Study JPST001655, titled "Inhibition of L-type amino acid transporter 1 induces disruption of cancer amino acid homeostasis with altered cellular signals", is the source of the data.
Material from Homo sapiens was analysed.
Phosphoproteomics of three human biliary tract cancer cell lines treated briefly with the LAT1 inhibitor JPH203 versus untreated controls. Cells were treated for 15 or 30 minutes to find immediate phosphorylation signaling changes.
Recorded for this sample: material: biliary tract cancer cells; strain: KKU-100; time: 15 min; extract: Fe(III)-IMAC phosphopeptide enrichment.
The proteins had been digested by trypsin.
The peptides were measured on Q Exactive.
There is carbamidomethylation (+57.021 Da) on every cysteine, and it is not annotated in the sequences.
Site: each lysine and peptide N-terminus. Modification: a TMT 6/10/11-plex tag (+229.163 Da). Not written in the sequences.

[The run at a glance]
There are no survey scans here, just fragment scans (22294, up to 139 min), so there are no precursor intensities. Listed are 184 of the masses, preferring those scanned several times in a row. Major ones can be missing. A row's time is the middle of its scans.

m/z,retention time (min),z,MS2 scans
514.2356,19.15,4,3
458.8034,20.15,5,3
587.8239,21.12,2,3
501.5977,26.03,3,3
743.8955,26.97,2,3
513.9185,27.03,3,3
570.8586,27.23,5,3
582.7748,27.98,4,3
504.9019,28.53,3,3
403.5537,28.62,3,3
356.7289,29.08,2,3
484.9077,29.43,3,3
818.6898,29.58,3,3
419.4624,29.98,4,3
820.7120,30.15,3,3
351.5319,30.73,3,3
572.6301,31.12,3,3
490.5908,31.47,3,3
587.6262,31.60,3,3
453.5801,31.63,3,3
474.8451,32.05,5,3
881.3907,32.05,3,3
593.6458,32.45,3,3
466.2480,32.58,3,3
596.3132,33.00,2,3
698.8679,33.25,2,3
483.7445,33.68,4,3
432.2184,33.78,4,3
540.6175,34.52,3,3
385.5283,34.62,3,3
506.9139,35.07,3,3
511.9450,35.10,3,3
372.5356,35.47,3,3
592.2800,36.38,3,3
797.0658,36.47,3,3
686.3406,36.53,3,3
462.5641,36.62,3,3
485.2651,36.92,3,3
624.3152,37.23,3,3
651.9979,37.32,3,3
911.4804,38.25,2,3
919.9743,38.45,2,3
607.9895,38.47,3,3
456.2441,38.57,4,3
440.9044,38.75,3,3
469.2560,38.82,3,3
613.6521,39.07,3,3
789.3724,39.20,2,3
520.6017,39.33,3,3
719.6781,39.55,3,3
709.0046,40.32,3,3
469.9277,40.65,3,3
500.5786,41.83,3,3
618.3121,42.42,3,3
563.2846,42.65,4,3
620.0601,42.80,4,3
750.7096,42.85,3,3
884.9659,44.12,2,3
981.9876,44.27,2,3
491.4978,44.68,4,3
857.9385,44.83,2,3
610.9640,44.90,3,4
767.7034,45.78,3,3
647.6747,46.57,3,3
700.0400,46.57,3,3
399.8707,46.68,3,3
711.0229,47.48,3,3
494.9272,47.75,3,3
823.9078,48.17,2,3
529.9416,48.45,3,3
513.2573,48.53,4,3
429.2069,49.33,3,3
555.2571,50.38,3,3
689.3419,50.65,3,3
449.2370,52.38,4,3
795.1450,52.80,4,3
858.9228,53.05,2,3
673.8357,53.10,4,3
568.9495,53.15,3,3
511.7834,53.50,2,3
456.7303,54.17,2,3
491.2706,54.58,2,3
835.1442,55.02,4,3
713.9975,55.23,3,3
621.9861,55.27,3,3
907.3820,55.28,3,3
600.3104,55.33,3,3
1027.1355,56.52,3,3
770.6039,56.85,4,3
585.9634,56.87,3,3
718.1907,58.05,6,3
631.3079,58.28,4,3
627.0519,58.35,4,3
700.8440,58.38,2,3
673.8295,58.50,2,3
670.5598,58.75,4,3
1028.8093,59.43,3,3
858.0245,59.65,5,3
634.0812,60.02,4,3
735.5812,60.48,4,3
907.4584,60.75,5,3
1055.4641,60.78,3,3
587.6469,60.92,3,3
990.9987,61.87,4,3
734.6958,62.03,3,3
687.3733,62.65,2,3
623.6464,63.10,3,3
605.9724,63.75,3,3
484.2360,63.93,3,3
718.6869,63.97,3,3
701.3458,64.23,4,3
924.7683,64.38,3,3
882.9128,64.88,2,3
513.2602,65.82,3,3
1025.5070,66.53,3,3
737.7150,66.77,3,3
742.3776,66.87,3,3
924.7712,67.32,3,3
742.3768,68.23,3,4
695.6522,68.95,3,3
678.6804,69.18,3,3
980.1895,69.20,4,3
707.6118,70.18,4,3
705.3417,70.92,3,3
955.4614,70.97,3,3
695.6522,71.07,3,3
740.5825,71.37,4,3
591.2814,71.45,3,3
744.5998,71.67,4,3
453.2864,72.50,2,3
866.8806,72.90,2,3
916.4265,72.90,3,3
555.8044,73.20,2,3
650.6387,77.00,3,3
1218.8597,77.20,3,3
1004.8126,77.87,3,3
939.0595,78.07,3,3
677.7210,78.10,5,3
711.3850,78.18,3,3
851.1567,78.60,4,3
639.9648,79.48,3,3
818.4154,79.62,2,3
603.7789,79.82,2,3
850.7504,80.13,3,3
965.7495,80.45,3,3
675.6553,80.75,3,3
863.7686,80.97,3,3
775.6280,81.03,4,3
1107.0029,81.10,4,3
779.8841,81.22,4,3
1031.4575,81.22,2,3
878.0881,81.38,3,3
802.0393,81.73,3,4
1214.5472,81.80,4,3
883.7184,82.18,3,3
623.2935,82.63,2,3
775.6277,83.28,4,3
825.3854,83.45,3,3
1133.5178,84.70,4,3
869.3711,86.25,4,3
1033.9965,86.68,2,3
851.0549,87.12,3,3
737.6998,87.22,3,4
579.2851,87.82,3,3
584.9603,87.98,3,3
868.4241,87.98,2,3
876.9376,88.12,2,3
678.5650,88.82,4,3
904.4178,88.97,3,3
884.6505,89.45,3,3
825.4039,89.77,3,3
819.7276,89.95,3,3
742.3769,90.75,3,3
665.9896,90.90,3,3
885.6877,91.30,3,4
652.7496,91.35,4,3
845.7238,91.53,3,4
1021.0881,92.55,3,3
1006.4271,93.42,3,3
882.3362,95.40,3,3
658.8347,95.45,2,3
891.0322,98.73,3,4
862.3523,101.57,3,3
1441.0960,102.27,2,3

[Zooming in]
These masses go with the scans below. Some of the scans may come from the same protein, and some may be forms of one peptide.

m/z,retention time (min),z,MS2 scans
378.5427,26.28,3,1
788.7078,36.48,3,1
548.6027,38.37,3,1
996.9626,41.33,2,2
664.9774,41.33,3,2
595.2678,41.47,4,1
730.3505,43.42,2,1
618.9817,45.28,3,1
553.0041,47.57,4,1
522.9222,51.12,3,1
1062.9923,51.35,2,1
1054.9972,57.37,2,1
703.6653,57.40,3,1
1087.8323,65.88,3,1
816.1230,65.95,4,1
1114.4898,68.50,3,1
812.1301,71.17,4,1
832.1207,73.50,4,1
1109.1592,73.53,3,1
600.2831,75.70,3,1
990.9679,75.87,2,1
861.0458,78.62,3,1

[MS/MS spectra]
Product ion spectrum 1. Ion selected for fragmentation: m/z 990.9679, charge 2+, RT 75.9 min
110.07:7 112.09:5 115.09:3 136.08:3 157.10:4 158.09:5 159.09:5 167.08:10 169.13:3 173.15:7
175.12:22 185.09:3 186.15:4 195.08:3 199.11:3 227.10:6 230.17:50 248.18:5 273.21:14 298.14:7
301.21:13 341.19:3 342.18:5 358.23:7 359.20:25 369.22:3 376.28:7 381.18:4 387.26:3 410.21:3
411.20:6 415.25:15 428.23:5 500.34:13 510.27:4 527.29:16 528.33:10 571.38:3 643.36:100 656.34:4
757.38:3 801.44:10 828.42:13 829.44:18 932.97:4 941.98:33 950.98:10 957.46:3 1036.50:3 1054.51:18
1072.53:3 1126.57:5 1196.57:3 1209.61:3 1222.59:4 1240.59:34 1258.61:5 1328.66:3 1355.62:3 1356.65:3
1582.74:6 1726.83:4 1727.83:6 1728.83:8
Identified fragments: 175.12 is y1, 359.20 is y3, 301.21 is b1, 358.23 is b2, 415.25 is b3, 528.33 is b4, 643.36 is b5, 829.44 is b6, 1126.57 is b9, 1356.65 is b11, 158.09 is y1-NH3, 341.19 is y3-H2O, 342.18 is y3-NH3, 428.23 is y4-H3PO4, 527.29 is y5-H3PO4, 656.34 is y6-H3PO4, 757.38 is y7-H3PO4, 828.42 is y8-H3PO4, 957.46 is y9-H3PO4, 1054.51 is y10-H3PO4, 1240.59 is y11-H3PO4, 1355.62 is y12-H3PO4, 1582.74 is y15-H3PO4, 1209.61 is b10-H2O, 273.21 is a1, 387.26 is a3, 500.34 is a4, 801.44 is a6, 1328.66 is a11, 941.98 is parent-H3PO4^2+, 157.10 is int. PS-CO, 167.08 is int. PS-H2O, 185.09 is int. PS, 199.11 is int. PE-CO, 227.10 is int. PE, 298.14 is int. PEA, 112.09 is immonium R-NH3, 159.09 is immonium W, 230.17 is cleaved tag
Best hit: AGGLDWPEATEVS[Phospho]PSR
Estimated confidence: 0.99

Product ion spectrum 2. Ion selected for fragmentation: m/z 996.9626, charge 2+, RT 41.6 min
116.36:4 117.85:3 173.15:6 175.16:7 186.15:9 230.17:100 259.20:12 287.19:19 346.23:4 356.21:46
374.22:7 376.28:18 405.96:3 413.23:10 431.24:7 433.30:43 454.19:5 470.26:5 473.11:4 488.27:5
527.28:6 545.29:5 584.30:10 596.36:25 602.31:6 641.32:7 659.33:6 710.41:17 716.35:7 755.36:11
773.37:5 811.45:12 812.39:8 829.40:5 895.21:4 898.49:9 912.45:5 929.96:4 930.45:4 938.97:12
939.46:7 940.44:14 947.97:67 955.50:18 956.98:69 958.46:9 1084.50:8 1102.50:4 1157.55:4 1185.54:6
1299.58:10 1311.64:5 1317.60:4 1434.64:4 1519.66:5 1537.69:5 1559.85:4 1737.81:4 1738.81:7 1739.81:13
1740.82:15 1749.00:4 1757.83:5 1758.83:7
Identified fragments: 376.28 is y1, 433.30 is y2, 596.36 is y3, 710.41 is y4, 811.45 is y5, 287.19 is b1, 374.22 is b2, 431.24 is b3, 488.27 is b4, 545.29 is b5, 602.31 is b6, 659.33 is b7, 716.35 is b8, 773.37 is b9, 958.46 is b11, 356.21 is b2-H2O, 413.23 is b3-H2O, 470.26 is b4-H2O, 527.28 is b5-H2O, 584.30 is b6-H2O, 641.32 is b7-H2O, 755.36 is b9-H2O, 812.39 is b10-H2O, 940.44 is b11-H2O, 1084.50 is b13-H3PO4, 1185.54 is b14-H3PO4, 1299.58 is b15-H3PO4, 1519.66 is b17-H3PO4, 259.20 is a1, 346.23 is a2, 930.45 is a11, 947.97 is parent-H3PO4^2+, 230.17 is cleaved tag
Best hit: GSGGGGGGGGQGS[Phospho]TNYGK
Estimated confidence: 0.65
Lower-ranked matches: GS[Phospho]GGGGGGGGQGSTNYGK (0.30)
Localization is not certain.

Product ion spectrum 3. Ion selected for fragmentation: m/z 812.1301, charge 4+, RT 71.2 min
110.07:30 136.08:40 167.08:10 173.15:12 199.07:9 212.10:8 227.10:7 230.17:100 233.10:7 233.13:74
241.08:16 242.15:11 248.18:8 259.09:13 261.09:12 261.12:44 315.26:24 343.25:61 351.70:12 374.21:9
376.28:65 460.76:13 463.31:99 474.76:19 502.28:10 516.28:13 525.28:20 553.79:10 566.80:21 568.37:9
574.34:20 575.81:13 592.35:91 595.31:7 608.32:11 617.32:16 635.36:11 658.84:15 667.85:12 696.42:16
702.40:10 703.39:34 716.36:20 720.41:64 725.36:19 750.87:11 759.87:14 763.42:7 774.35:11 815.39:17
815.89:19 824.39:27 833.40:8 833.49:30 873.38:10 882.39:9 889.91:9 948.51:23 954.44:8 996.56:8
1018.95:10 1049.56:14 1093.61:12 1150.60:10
Identified fragments: 376.28 is y1, 463.31 is y2, 592.35 is y3, 720.41 is y4, 833.49 is y5, 996.56 is y6, 1093.61 is y7, 343.25 is b1, 568.37 is b3, 696.42 is b4, 948.51 is b6, 474.76 is b6^2+, 1049.56 is b7, 525.28 is b7^2+, 1150.60 is b8, 575.81 is b8^2+, 774.35 is b11^2+, 882.39 is b13^2+, 574.34 is y3-H2O, 702.40 is y4-H2O, 703.39 is y4-NH3, 351.70 is y4-H2O^2+, 516.28 is b7-H2O^2+, 566.80 is b8-H2O^2+, 617.32 is b9-H3PO4^2+, 667.85 is b10-H3PO4^2+, 725.36 is b11-H3PO4^2+, 833.40 is b13-H3PO4^2+, 873.38 is b13-H2O^2+, 315.26 is a1, 227.10 is int. EP, 233.10 is int. EM-CO, 233.13 is int. PY-CO, 241.08 is int. EE-H2O, 242.15 is int. LQ, 259.09 is int. EE, 261.09 is int. EM, 261.12 is int. PY, 374.21 is int. PYL, 110.07 is immonium H, 136.08 is immonium Y, 230.17 is cleaved tag
Best hit: LPQQDHTTT[Phospho]TDSEMEEPYLQESK
Estimated confidence: 0.75
Lower-ranked matches: LPQQDHTT[Phospho]TTDSEMEEPYLQESK (0.15); LPQQDHTTTT[Phospho]DSEMEEPYLQESK (0.10)
Localization is not certain.

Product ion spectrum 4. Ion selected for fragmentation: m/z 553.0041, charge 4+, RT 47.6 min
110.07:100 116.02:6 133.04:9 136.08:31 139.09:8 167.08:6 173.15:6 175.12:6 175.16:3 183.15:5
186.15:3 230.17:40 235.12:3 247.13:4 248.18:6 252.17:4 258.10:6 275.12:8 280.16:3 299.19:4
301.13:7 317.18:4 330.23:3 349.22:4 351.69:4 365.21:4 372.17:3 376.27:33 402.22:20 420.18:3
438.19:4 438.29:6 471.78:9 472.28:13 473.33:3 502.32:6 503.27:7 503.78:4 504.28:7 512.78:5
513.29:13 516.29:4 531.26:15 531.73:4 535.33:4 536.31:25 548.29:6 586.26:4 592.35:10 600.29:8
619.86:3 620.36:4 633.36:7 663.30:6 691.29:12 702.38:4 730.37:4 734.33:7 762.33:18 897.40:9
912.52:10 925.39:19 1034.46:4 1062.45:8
Identified fragments: 376.27 is y1, 536.31 is y2, 633.36 is y3, 317.18 is y3^2+, 402.22 is b2, 531.26 is b3, 691.29 is b4, 762.33 is b5, 925.39 is b6, 1062.45 is b7, 531.73 is b7^2+, 702.38 is y4-H3PO4, 351.69 is y4-H3PO4^2+, 912.52 is y6-H3PO4, 503.27 is a3, 663.30 is a4, 734.33 is a5, 897.40 is a6, 1034.46 is a7, 235.12 is int. HP, 247.13 is int. HH-CO, 275.12 is int. HH, 301.13 is int. YH, 372.17 is int. AYH, 438.19 is int. YHH, 110.07 is immonium H, 133.04 is immonium C(cam), 136.08 is immonium Y, 230.17 is cleaved tag
Best hit: GDECAYHHPIS[Phospho]PCK
Estimated confidence: 0.99

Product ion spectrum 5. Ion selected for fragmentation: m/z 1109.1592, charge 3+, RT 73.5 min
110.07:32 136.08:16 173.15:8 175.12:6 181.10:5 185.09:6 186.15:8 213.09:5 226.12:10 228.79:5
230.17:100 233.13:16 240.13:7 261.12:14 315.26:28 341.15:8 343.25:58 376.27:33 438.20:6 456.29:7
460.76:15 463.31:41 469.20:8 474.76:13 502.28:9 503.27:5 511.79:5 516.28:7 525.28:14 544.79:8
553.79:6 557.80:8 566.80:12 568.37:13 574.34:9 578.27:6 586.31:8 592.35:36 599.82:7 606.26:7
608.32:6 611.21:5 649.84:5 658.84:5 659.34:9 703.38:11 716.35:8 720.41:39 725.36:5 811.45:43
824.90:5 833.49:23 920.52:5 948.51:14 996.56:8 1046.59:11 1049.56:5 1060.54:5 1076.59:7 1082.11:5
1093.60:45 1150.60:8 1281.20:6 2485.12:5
Identified fragments: 376.27 is y1, 463.31 is y2, 592.35 is y3, 720.41 is y4, 833.49 is y5, 996.56 is y6, 1093.60 is y7, 343.25 is b1, 568.37 is b3, 811.45 is b5, 948.51 is b6, 474.76 is b6^2+, 1049.56 is b7, 525.28 is b7^2+, 1150.60 is b8, 574.34 is y3-H2O, 703.38 is y4-NH3, 1076.59 is y7-NH3, 516.28 is b7-H2O^2+, 566.80 is b8-H2O^2+, 725.36 is b11-H3PO4^2+, 315.26 is a1, 920.52 is a6, 226.12 is int. PQ, 233.13 is int. PY-CO, 261.12 is int. PY, 469.20 is int. PQQD, 606.26 is int. PQQDH, 110.07 is immonium H, 136.08 is immonium Y, 230.17 is cleaved tag
Best hit: LPQQDHTTTT[Phospho]DS[Phospho]EMEEPYLQESK
Estimated confidence: 0.35
Lower-ranked matches: LPQQDHTTT[Phospho]TDS[Phospho]EMEEPYLQESK (0.30); LPQQDHTT[Phospho]TTDS[Phospho]EMEEPYLQESK (0.30)
Localization is not certain.

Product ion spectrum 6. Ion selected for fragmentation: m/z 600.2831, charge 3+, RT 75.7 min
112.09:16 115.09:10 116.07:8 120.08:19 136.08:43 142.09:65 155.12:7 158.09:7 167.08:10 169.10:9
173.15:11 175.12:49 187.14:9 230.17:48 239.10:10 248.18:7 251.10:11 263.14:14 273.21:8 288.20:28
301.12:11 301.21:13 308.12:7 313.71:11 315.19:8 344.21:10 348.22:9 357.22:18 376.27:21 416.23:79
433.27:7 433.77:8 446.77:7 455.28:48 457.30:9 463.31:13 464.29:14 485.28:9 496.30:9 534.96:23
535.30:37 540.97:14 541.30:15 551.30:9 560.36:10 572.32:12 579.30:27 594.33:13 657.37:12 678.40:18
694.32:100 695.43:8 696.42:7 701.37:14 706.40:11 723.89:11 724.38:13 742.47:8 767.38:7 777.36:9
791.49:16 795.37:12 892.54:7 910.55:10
Identified fragments: 175.12 is y1, 288.20 is y2, 724.38 is y5, 301.21 is b1, 416.23 is b2, 579.30 is b3, 694.32 is b4, 795.37 is b5, 158.09 is y1-NH3, 357.22 is y3-H3PO4, 313.71 is y5-H3PO4^2+, 777.36 is b5-H2O, 273.21 is a1, 551.30 is a3, 767.38 is a5, 112.09 is immonium R-NH3, 136.08 is immonium Y, 230.17 is cleaved tag
Best hit: ADYDTLS[Phospho]LRS[Phospho]LR
Estimated confidence: 0.98

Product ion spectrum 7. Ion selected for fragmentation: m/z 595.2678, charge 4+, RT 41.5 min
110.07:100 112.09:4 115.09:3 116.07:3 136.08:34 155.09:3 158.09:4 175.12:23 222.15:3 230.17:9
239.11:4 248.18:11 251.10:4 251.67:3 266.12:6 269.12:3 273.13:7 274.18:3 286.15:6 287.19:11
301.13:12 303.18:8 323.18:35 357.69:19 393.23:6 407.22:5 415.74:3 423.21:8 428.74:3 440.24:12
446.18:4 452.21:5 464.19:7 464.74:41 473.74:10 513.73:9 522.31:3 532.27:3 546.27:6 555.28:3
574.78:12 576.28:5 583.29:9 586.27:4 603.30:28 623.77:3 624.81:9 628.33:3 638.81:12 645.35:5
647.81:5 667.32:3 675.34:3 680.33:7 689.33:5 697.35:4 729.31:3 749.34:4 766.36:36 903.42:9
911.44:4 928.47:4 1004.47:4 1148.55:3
Identified fragments: 175.12 is y1, 303.18 is y2, 440.24 is y3, 603.30 is y4, 766.36 is y5, 903.42 is y6, 452.21 is y6^2+, 1004.47 is y7, 222.15 is b2^2+, 645.35 is b4, 323.18 is b4^2+, 513.73 is b7^2+, 623.77 is b9^2+, 158.09 is y1-NH3, 286.15 is y2-NH3, 423.21 is y3-NH3, 586.27 is y4-NH3, 749.34 is y5-NH3, 628.33 is b4-NH3, 357.69 is b5-H3PO4^2+, 407.22 is b6-H3PO4^2+, 928.47 is b7-H3PO4, 464.74 is b7-H3PO4^2+, 546.27 is b8-H3PO4^2+, 1148.55 is b9-H3PO4, 574.78 is b9-H3PO4^2+, 638.81 is b10-H3PO4^2+, 689.33 is b11-H3PO4^2+, 729.31 is b11-H2O^2+, 239.11 is int. TH, 266.12 is int. HQ, 273.13 is int. HY-CO, 301.13 is int. HY, 464.19 is int. HYY, 110.07 is immonium H, 112.09 is immonium R-NH3, 136.08 is immonium Y, 230.17 is cleaved tag
Best hit: GRSDS[Phospho]VDYGQTHYYHQR
Estimated confidence: 0.99

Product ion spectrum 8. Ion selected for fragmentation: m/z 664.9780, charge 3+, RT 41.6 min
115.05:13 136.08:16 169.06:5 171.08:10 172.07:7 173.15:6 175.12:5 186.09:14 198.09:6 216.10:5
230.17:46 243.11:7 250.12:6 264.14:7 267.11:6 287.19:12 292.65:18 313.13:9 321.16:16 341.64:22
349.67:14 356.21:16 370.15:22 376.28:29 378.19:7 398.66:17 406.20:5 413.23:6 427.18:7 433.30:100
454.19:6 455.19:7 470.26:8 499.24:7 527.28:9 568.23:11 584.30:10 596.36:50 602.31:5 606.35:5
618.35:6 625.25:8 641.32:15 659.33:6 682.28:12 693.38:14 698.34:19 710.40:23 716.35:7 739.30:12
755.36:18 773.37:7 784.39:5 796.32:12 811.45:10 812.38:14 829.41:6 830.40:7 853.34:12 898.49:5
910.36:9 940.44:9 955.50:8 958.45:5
Identified fragments: 376.28 is y1, 433.30 is y2, 596.36 is y3, 710.40 is y4, 811.45 is y5, 898.49 is y6, 955.50 is y7, 287.19 is b1, 454.19 is b2, 568.23 is b4, 625.25 is b5, 682.28 is b6, 739.30 is b7, 796.32 is b8, 853.34 is b9, 910.36 is b10, 693.38 is y4-NH3, 356.21 is b2-H3PO4, 413.23 is b3-H3PO4, 470.26 is b4-H3PO4, 527.28 is b5-H3PO4, 584.30 is b6-H3PO4, 641.32 is b7-H3PO4, 698.34 is b8-H3PO4, 755.36 is b9-H3PO4, 812.38 is b10-H3PO4, 940.44 is b11-H3PO4, 115.05 is int. GG, 172.07 is int. GGG, 186.09 is int. GQ, 198.09 is int. TN-H2O, 216.10 is int. TN, 243.11 is int. GGQ, 136.08 is immonium Y, 230.17 is cleaved tag
Best hit: GS[Phospho]GGGGGGGGQGSTNYGK
Estimated confidence: 0.99

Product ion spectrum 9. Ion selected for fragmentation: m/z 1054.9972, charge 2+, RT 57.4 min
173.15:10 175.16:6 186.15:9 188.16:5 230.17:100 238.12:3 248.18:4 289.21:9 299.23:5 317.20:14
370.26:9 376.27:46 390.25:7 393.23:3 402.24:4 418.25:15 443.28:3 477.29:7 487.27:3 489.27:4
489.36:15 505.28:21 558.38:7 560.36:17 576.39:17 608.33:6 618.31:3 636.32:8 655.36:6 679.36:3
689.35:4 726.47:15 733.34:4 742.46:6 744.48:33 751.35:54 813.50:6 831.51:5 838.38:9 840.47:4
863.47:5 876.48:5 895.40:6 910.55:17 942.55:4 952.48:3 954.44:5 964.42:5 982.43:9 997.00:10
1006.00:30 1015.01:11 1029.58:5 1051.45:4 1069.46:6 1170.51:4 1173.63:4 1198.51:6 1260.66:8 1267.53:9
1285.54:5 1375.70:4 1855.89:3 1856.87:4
Identified fragments: 376.27 is y1, 489.36 is y2, 576.39 is y3, 744.48 is y5, 317.20 is b1, 418.25 is b2, 505.28 is b3, 636.32 is b4, 751.35 is b5, 838.38 is b6, 895.40 is b7, 982.43 is b8, 1069.46 is b9, 1198.51 is b10, 558.38 is y3-H2O, 726.47 is y5-H2O, 813.50 is y6-H3PO4, 942.55 is y7-H3PO4, 1029.58 is y8-H3PO4, 1173.63 is y10-H3PO4, 1260.66 is y11-H3PO4, 1375.70 is y12-H3PO4, 487.27 is b3-H2O, 618.31 is b4-H2O, 733.34 is b5-H2O, 964.42 is b8-H2O, 1051.45 is b9-H2O, 1267.53 is b11-H3PO4, 289.21 is a1, 390.25 is a2, 477.29 is a3, 608.33 is a4, 954.44 is a8, 1170.51 is a10, 1006.00 is parent-H3PO4^2+, 230.17 is cleaved tag
Best hit: STSMDSGSSES[Phospho]PASLK
Estimated confidence: 0.98

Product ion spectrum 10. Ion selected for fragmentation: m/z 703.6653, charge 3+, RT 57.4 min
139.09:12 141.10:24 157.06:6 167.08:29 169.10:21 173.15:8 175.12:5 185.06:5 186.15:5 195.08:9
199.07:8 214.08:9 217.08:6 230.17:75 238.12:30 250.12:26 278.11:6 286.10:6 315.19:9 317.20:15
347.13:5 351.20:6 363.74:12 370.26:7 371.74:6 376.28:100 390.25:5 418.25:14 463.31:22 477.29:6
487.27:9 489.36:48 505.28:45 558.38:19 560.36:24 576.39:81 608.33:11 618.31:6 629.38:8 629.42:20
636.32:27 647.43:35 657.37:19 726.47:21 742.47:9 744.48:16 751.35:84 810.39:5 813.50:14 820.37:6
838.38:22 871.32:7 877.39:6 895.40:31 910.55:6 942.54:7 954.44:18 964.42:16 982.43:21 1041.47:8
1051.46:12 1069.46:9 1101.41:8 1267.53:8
Same neutral mass as scan 9, in a different charge state and at about the same time. The peaks in common include scan 9's b6, b7, b8, b9, y1, y2, y3 and y5.
Identified fragments: 376.28 is y1, 489.36 is y2, 576.39 is y3, 647.43 is y4, 744.48 is y5, 317.20 is b1, 418.25 is b2, 505.28 is b3, 636.32 is b4, 751.35 is b5, 838.38 is b6, 895.40 is b7, 982.43 is b8, 1069.46 is b9, 558.38 is y3-H2O, 629.42 is y4-H2O, 726.47 is y5-H2O, 363.74 is y5-H2O^2+, 813.50 is y6-H3PO4, 942.54 is y7-H3PO4, 487.27 is b3-H2O, 618.31 is b4-H2O, 820.37 is b6-H2O, 877.39 is b7-H2O, 964.42 is b8-H2O, 1051.46 is b9-H2O, 1267.53 is b11-H3PO4, 390.25 is a2, 477.29 is a3, 608.33 is a4, 810.39 is a6, 954.44 is a8, 1041.47 is a9, 141.10 is int. PA-CO, 169.10 is int. PA, 199.07 is int. SE-H2O, 217.08 is int. SE, 230.17 is cleaved tag
Best hit: STSMDSGSSES[Phospho]PASLK
Estimated confidence: 0.98

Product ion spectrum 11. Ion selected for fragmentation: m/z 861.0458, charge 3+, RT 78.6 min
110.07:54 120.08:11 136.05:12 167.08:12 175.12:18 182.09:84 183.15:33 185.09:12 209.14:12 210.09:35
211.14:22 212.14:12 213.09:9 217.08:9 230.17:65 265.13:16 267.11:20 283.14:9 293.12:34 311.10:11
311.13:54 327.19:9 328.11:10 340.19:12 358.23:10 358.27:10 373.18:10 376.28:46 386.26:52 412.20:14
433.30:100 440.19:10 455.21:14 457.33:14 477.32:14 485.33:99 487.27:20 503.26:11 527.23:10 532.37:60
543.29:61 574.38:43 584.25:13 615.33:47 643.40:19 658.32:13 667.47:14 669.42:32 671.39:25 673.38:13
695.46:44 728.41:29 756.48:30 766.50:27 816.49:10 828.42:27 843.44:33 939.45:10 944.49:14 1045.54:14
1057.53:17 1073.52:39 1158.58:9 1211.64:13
Identified fragments: none made
Best hit: unassigned

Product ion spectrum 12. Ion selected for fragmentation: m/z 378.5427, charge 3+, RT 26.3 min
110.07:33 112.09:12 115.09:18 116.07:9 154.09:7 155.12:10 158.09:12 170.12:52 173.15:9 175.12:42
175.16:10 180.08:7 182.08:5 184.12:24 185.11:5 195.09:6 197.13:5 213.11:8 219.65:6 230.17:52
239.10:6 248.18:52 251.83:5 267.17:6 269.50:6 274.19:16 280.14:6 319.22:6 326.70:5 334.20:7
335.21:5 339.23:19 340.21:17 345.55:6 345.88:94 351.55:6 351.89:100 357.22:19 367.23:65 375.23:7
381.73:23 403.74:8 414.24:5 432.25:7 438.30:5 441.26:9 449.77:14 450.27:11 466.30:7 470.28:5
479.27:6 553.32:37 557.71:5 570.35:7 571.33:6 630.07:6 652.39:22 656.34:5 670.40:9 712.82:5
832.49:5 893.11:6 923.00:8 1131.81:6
Identified fragments: 175.12 is y1, 274.19 is y2, 367.23 is b1, 184.12 is b1^2+, 466.30 is b2, 340.21 is b4^2+, 158.09 is y1-NH3, 357.22 is y3-H3PO4, 570.35 is y5-H3PO4, 335.21 is y6-H3PO4^2+, 381.73 is b5-H3PO4^2+, 339.23 is a1, 438.30 is a2, 345.88 is parent-H3PO4^3+, 110.07 is immonium H, 112.09 is immonium R-NH3, 230.17 is cleaved tag
Best hit: HVGRT[Phospho]VR
Estimated confidence: 0.80

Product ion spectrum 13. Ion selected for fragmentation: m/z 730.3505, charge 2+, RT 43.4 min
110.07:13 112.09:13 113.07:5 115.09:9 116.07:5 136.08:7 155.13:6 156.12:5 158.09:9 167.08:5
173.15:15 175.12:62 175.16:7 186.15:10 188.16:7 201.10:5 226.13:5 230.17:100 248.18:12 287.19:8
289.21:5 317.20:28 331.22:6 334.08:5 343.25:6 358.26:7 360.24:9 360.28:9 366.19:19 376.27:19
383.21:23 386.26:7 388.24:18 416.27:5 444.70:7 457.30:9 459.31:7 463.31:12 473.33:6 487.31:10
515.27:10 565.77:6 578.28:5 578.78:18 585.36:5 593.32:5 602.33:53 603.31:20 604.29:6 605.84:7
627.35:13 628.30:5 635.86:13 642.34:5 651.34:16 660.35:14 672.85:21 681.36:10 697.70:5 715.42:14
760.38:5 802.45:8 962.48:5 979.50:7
Identified fragments: 175.12 is y1, 331.22 is y2, 317.20 is b1, 388.24 is b2, 487.31 is b3, 602.33 is b4, 715.42 is b5, 802.45 is b6, 962.48 is b7, 158.09 is y1-NH3, 760.38 is y6-H3PO4, 289.21 is a1, 360.24 is a2, 459.31 is a3, 681.36 is parent-H3PO4^2+, 112.09 is immonium R-NH3, 230.17 is cleaved tag
Best hit: SAVDLSCS[Phospho]RR
Estimated confidence: 0.95

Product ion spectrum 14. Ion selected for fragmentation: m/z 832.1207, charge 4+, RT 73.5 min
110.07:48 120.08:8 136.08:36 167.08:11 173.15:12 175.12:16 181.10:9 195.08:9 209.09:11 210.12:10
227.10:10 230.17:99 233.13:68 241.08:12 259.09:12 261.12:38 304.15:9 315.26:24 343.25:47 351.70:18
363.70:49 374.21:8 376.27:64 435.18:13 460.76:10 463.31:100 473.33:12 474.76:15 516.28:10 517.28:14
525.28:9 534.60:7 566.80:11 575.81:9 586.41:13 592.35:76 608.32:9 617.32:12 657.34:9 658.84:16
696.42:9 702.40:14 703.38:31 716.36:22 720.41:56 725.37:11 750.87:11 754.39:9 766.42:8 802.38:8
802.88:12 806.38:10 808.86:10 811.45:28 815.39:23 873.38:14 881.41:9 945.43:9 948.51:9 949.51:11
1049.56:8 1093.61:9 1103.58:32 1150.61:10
Identified fragments: 376.27 is y1, 463.31 is y2, 592.35 is y3, 720.41 is y4, 1093.61 is y7, 343.25 is b1, 696.42 is b4, 811.45 is b5, 948.51 is b6, 474.76 is b6^2+, 1049.56 is b7, 525.28 is b7^2+, 1150.61 is b8, 575.81 is b8^2+, 702.40 is y4-H2O, 703.38 is y4-NH3, 351.70 is y4-H2O^2+, 516.28 is b7-H2O^2+, 566.80 is b8-H2O^2+, 617.32 is b9-H3PO4^2+, 725.37 is b11-H3PO4^2+, 808.86 is b12-H3PO4^2+, 873.38 is b13-H3PO4^2+, 315.26 is a1, 209.09 is int. EP-H2O, 227.10 is int. EP, 233.13 is int. PY-CO, 241.08 is int. EE-H2O, 259.09 is int. EE, 261.12 is int. PY, 374.21 is int. PYL, 110.07 is immonium H, 136.08 is immonium Y, 230.17 is cleaved tag
Best hit: LPQQDHTTT[Phospho]TDS[Phospho]EMEEPYLQESK
Estimated confidence: 0.60
Lower-ranked matches: LPQQDHTTT[Phospho]T[Phospho]DSEMEEPYLQESK (0.15); LPQQDHTT[Phospho]TTDS[Phospho]EMEEPYLQESK (0.10); LPQQDHTTTT[Phospho]DS[Phospho]EMEEPYLQESK (0.05)
Localization is not certain.

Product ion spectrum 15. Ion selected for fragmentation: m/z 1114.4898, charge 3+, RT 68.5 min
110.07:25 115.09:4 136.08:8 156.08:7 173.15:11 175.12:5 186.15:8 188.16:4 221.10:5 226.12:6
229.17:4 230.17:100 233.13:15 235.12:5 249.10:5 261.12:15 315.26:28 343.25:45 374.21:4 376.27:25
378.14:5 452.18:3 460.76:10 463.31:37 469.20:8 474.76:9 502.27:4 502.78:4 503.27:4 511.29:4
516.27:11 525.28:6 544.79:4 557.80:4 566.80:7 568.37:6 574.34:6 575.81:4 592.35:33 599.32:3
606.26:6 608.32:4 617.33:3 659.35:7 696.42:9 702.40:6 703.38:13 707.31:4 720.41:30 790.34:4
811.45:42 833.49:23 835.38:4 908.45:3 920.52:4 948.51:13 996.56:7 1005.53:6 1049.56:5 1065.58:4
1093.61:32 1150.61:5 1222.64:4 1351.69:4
Identified fragments: 376.27 is y1, 463.31 is y2, 592.35 is y3, 720.41 is y4, 833.49 is y5, 996.56 is y6, 1093.61 is y7, 1222.64 is y8, 1351.69 is y9, 343.25 is b1, 568.37 is b3, 696.42 is b4, 811.45 is b5, 948.51 is b6, 474.76 is b6^2+, 1049.56 is b7, 525.28 is b7^2+, 1150.61 is b8, 575.81 is b8^2+, 574.34 is y3-H2O, 702.40 is y4-H2O, 703.38 is y4-NH3, 516.27 is b7-H2O^2+, 566.80 is b8-H2O^2+, 617.33 is b9-H3PO4^2+, 315.26 is a1, 920.52 is a6, 226.12 is int. PQ, 233.13 is int. PY-CO, 261.12 is int. PY, 374.21 is int. PYL, 469.20 is int. PQQD, 606.26 is int. PQQDH, 707.31 is int. PQQDHT, 110.07 is immonium H, 136.08 is immonium Y, 230.17 is cleaved tag
Best hit: LPQQDHTTT[Phospho]TDS[Phospho]EM[Oxidation]EEPYLQESK
Estimated confidence: 0.50
Lower-ranked matches: LPQQDHTTT[Phospho]T[Phospho]DSEM[Oxidation]EEPYLQESK (0.30); LPQQDHTTTT[Phospho]DS[Phospho]EM[Oxidation]EEPYLQESK (0.10)
Localization is not certain.

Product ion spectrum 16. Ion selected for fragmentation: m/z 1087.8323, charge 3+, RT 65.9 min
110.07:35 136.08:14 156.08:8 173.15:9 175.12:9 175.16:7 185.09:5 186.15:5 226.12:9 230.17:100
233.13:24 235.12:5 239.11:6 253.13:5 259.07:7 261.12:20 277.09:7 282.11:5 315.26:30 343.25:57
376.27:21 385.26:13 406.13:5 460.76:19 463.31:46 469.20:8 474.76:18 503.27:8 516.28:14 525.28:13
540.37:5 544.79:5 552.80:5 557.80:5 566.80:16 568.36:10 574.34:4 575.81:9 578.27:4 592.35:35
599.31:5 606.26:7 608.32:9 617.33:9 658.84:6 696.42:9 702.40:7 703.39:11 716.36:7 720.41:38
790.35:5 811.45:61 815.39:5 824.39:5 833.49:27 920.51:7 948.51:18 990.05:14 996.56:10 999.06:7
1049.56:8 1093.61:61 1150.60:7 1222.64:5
Identified fragments: 376.27 is y1, 463.31 is y2, 592.35 is y3, 720.41 is y4, 833.49 is y5, 996.56 is y6, 1093.61 is y7, 1222.64 is y8, 343.25 is b1, 568.36 is b3, 696.42 is b4, 811.45 is b5, 948.51 is b6, 474.76 is b6^2+, 1049.56 is b7, 525.28 is b7^2+, 1150.60 is b8, 575.81 is b8^2+, 574.34 is y3-H2O, 702.40 is y4-H2O, 703.39 is y4-NH3, 516.28 is b7-H2O^2+, 566.80 is b8-H2O^2+, 617.33 is b9-H3PO4^2+, 315.26 is a1, 540.37 is a3, 920.51 is a6, 226.12 is int. PQ, 233.13 is int. PY-CO, 239.11 is int. HT, 259.07 is int. EM[Oxidation]-H2O, 261.12 is int. PY, 277.09 is int. EM[Oxidation], 406.13 is int. EM[Oxidation]E, 469.20 is int. PQQD, 606.26 is int. PQQDH, 110.07 is immonium H, 136.08 is immonium Y, 230.17 is cleaved tag
Best hit: LPQQDHTTT[Phospho]TDSEM[Oxidation]EEPYLQESK
Estimated confidence: 0.60
Lower-ranked matches: LPQQDHTT[Phospho]TTDSEM[Oxidation]EEPYLQESK (0.15); LPQQDHTTTTDS[Phospho]EM[Oxidation]EEPYLQESK (0.10); LPQQDHTTTT[Phospho]DSEM[Oxidation]EEPYLQESK (0.10)
Localization is not certain.

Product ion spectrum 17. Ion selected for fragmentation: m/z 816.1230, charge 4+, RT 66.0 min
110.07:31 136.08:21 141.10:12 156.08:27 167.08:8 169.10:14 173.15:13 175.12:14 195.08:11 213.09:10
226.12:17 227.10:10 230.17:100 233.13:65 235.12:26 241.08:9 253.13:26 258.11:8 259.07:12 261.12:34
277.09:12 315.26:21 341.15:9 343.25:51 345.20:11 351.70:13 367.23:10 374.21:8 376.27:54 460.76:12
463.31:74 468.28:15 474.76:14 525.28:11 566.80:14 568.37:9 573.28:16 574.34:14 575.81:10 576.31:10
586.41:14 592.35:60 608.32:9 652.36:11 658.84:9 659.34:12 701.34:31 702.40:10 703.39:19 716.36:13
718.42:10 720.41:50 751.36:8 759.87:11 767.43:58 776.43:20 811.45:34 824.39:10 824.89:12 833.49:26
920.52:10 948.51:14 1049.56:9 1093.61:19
Identified fragments: 376.27 is y1, 463.31 is y2, 592.35 is y3, 720.41 is y4, 833.49 is y5, 1093.61 is y7, 343.25 is b1, 568.37 is b3, 811.45 is b5, 948.51 is b6, 474.76 is b6^2+, 1049.56 is b7, 525.28 is b7^2+, 575.81 is b8^2+, 574.34 is y3-H2O, 702.40 is y4-H2O, 703.39 is y4-NH3, 351.70 is y4-H2O^2+, 566.80 is b8-H2O^2+, 315.26 is a1, 920.52 is a6, 226.12 is int. PQ, 227.10 is int. EP, 233.13 is int. PY-CO, 258.11 is int. QE, 259.07 is int. EM[Oxidation]-H2O, 261.12 is int. PY, 277.09 is int. EM[Oxidation], 374.21 is int. PYL, 110.07 is immonium H, 136.08 is immonium Y, 230.17 is cleaved tag, 576.31 is b8^2+ isotope
Best hit: LPQQDHTTTTDS[Phospho]EM[Oxidation]EEPYLQESK
Estimated confidence: 0.30
Lower-ranked matches: LPQQDHTTT[Phospho]TDSEM[Oxidation]EEPYLQESK (0.20); LPQQDHTTTT[Phospho]DSEM[Oxidation]EEPYLQESK (0.20); LPQQDHTT[Phospho]TTDSEM[Oxidation]EEPYLQESK (0.20)
Localization is not certain.

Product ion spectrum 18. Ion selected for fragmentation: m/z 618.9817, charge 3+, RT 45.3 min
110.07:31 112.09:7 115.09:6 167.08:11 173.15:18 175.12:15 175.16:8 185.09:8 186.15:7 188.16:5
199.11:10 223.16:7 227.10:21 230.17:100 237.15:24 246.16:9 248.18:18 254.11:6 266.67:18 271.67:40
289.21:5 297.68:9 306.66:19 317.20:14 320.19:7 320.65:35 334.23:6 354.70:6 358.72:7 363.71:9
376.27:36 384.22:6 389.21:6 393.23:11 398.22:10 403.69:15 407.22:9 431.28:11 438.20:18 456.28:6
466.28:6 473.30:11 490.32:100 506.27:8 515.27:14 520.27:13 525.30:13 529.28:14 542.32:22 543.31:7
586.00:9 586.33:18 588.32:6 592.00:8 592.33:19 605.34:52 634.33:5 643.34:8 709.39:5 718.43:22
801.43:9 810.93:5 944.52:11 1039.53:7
Identified fragments: 317.20 is b1, 473.30 is b2, 237.15 is b2^2+, 320.65 is b3^2+, 363.71 is y5-H2O^2+, 506.27 is y8-H2O^2+, 456.28 is b2-NH3, 542.32 is b3-H3PO4, 271.67 is b3-H3PO4^2+, 289.21 is a1, 110.07 is immonium H, 112.09 is immonium R-NH3, 230.17 is cleaved tag
Best hit: SRS[Phospho]WTSPKSSGH
Estimated confidence: 0.70
Lower-ranked matches: SRSWTSPKS[Phospho]SGH (0.10)
Localization is not certain.

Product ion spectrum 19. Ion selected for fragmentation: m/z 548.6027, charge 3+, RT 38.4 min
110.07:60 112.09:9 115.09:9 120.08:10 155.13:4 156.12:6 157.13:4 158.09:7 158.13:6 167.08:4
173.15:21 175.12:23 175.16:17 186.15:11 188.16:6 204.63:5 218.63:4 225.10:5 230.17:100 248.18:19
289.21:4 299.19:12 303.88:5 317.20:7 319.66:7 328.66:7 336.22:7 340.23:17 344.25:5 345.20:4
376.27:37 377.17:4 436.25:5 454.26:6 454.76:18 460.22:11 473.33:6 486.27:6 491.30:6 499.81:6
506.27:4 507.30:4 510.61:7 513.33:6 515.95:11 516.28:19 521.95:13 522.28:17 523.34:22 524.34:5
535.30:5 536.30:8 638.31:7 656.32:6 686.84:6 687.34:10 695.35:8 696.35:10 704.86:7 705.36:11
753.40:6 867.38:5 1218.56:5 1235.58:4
Identified fragments: 376.27 is y1, 523.34 is y2, 340.23 is y3^2+, 454.76 is y5^2+, 317.20 is b1, 454.26 is b2, 436.25 is b2-H2O, 218.63 is b2-H2O^2+, 638.31 is b4-H3PO4, 319.66 is b4-H3PO4^2+, 867.38 is b6-H3PO4, 289.21 is a1, 515.95 is parent-H3PO4^3+, 110.07 is immonium H, 112.09 is immonium R-NH3, 120.08 is immonium F, 230.17 is cleaved tag, 516.28 is parent-H3PO4^3+ isotope
Best hit: SHS[Phospho]DNDRFK
Estimated confidence: 0.98

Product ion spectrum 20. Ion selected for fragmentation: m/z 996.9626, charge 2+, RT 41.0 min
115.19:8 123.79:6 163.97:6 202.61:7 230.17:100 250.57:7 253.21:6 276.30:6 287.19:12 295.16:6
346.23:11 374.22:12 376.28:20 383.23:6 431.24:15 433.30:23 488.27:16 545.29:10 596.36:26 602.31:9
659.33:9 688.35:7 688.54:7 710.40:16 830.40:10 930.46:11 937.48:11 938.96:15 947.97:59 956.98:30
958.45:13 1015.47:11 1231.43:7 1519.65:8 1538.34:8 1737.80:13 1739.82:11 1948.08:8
Same neutral mass as scan 8, at another charge. A modification may sit on another residue here, which would move the fragments between the two sites. Recurring here: that scan's b1, y1, y2, y3 and y4.
Identified fragments: 376.28 is y1, 433.30 is y2, 596.36 is y3, 710.40 is y4, 287.19 is b1, 374.22 is b2, 431.24 is b3, 488.27 is b4, 545.29 is b5, 602.31 is b6, 659.33 is b7, 830.40 is b10, 958.45 is b11, 1015.47 is b12, 937.48 is y7-H3PO4, 346.23 is a2, 930.46 is a11, 947.97 is parent-H3PO4^2+, 230.17 is cleaved tag
Best hit: GSGGGGGGGGQGST[Phospho]NYGK
Estimated confidence: 0.50
Lower-ranked matches: GSGGGGGGGGQGS[Phospho]TNYGK (0.50)
Localization is not certain.

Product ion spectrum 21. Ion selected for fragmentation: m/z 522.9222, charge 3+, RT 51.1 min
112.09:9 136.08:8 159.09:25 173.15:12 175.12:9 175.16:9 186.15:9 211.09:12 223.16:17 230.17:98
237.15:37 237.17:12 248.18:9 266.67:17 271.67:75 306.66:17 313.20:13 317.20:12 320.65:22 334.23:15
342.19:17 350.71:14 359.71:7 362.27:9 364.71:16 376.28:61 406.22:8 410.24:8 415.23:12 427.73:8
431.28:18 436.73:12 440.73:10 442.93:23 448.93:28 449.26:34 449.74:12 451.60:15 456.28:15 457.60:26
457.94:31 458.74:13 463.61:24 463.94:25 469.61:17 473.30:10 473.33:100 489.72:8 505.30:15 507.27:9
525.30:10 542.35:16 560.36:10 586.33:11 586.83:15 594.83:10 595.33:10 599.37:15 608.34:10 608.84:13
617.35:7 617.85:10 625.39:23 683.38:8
Identified fragments: 376.28 is y1, 473.33 is y2, 237.17 is y2^2+, 317.20 is b1, 473.30 is b2, 237.15 is b2^2+, 320.65 is b3^2+, 542.35 is y3-H3PO4, 456.28 is b2-NH3, 271.67 is b3-H3PO4^2+, 364.71 is b4-H3PO4^2+, 415.23 is b5-H3PO4^2+, 112.09 is immonium R-NH3, 159.09 is immonium W, 230.17 is cleaved tag
Best hit: SRS[Phospho]WTS[Phospho]PK
Estimated confidence: 0.85
Lower-ranked matches: SRS[Phospho]WT[Phospho]SPK (0.10)
Localization is not certain.

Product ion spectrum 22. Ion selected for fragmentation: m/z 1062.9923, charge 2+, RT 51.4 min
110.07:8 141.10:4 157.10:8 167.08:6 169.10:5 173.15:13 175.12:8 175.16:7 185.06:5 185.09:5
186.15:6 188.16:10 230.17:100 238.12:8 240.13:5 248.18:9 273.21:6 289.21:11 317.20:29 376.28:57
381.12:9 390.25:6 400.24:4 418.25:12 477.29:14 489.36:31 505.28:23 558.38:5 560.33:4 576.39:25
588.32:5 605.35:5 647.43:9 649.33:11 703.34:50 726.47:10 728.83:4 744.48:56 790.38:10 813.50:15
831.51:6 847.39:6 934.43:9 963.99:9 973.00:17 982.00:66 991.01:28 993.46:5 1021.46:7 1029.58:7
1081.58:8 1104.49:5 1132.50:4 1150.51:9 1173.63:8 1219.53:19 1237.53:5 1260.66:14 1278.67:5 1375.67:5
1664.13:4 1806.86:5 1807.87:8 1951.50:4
Against scan 9, the neutral mass is about 15.99 Da heavier. Recurring here: that scan's b1, b2, b3, y1, y2, y3 and y5.
Identified fragments: 376.28 is y1, 489.36 is y2, 576.39 is y3, 647.43 is y4, 744.48 is y5, 317.20 is b1, 418.25 is b2, 505.28 is b3, 558.38 is y3-H2O, 726.47 is y5-H2O, 813.50 is y6-H3PO4, 1029.58 is y8-H3PO4, 1173.63 is y10-H3PO4, 1260.66 is y11-H3PO4, 728.83 is y12-NH3^2+, 400.24 is b2-H2O, 588.32 is b4-CH4SO, 703.34 is b5-CH4SO, 790.38 is b6-CH4SO, 847.39 is b7-CH4SO, 934.43 is b8-CH4SO, 1021.46 is b9-CH4SO, 1150.51 is b10-CH4SO, 289.21 is a1, 390.25 is a2, 477.29 is a3, 230.17 is cleaved tag
Best hit: STSM[Oxidation]DSGSSES[Phospho]PASLK
Estimated confidence: 0.65
Lower-ranked matches: STSM[Oxidation]DSGSS[Phospho]ESPASLK (0.25)
Localization is not certain.

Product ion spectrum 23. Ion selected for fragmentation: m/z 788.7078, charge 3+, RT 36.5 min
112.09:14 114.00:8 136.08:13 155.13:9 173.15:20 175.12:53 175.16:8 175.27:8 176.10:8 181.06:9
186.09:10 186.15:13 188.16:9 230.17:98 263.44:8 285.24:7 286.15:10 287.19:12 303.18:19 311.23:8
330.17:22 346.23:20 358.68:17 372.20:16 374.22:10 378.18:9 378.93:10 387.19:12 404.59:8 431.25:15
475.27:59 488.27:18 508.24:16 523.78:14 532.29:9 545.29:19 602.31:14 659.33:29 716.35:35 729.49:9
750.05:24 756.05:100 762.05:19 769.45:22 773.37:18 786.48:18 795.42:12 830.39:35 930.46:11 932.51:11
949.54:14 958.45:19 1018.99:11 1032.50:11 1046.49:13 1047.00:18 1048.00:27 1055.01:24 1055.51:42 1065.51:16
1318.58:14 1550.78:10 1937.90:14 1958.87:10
Identified fragments: 175.12 is y1, 303.18 is y2, 287.19 is b1, 374.22 is b2, 431.25 is b3, 488.27 is b4, 545.29 is b5, 602.31 is b6, 659.33 is b7, 716.35 is b8, 773.37 is b9, 830.39 is b10, 958.45 is b11, 286.15 is y2-NH3, 372.20 is y3-H3PO4, 786.48 is y5-H3PO4, 949.54 is y6-H3PO4, 475.27 is y6-H3PO4^2+, 532.29 is y7-H3PO4^2+, 1550.78 is y13-H3PO4, 346.23 is a2, 930.46 is a11, 756.05 is parent-H3PO4^3+, 186.09 is int. GQ, 112.09 is immonium R-NH3, 136.08 is immonium Y, 230.17 is cleaved tag
Best hit: GSGGGGGGGGQGSTNYGKS[Phospho]QR
Estimated confidence: 0.99

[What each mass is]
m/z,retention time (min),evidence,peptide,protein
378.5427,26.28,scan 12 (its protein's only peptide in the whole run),HVGRT[Phospho]VR (uncertain),"TMEM184C, if the peptide is right (rests on one peptide)"
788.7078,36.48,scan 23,GSGGGGGGGGQGSTNYGKS[Phospho]QR,HNRNPAB
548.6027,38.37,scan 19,SHS[Phospho]DNDRFK,SRSF10
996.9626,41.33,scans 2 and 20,GSGGGGGGGGQGS[Phospho]TNYGK (site uncertain),HNRNPAB
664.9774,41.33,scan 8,GS[Phospho]GGGGGGGGQGSTNYGK,HNRNPAB
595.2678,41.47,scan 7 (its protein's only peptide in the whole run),GRSDS[Phospho]VDYGQTHYYHQR,SAMD4A (rests on one peptide)
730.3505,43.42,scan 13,SAVDLSCS[Phospho]RR,PKP3
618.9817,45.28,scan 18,SRS[Phospho]WTSPKSSGH (uncertain),"SRSF10, if the peptide is right"
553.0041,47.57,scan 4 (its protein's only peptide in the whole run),GDECAYHHPIS[Phospho]PCK,ZC3H14 (rests on one peptide)
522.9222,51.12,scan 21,SRS[Phospho]WTS[Phospho]PK (site uncertain),SRSF10
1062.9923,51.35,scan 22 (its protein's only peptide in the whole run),STSM[Oxidation]DSGSSES[Phospho]PASLK (site uncertain),ITSN1 (rests on one peptide)
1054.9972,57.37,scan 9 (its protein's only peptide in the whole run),STSMDSGSSES[Phospho]PASLK,ITSN1 (rests on one peptide)
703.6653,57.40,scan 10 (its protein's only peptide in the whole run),STSMDSGSSES[Phospho]PASLK,ITSN1 (rests on one peptide)
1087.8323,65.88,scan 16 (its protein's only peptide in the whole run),LPQQDHTTT[Phospho]TDSEM[Oxidation]EEPYLQESK (site uncertain),PHC2 (rests on one peptide)
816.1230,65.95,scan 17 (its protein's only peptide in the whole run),LPQQDHTTTTDS[Phospho]EM[Oxidation]EEPYLQESK (site uncertain),PHC2 (rests on one peptide)
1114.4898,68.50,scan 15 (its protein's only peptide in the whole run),LPQQDHTTT[Phospho]TDS[Phospho]EM[Oxidation]EEPYLQESK (site uncertain),PHC2 (rests on one peptide)
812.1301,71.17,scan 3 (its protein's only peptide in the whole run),LPQQDHTTT[Phospho]TDSEMEEPYLQESK (site uncertain),PHC2 (rests on one peptide)
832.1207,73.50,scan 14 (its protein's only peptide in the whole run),LPQQDHTTT[Phospho]TDS[Phospho]EMEEPYLQESK (site uncertain),PHC2 (rests on one peptide)
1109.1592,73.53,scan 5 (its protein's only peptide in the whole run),LPQQDHTTTT[Phospho]DS[Phospho]EMEEPYLQESK (site uncertain),PHC2 (rests on one peptide)
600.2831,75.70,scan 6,ADYDTLS[Phospho]LRS[Phospho]LR,PKP3
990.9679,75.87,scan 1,AGGLDWPEATEVS[Phospho]PSR,PKP3
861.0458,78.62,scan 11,no label,-

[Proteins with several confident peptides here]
- Scans 1, 6 and 13: 3 peptides of Plakophilin-3 (PKP3, Q9Y446). These scans cover residues 123-132, 174-185 and 226-241 of its 797 residues.
- Scans 2, 8, 20 and 23: 2 peptides of Isoform 3 of Heterogeneous nuclear ribonucleoprotein A/B (HNRNPAB, Q99729-3). These scans cover residues 254-274 of its 285 residues.
- Scans 19 and 21: 2 peptides of Serine/arginine-rich splicing factor 10 (SRSF10, O75494). These scans cover residues 158-166 and 251-258 of its 262 residues. Scan 18 may belong here too.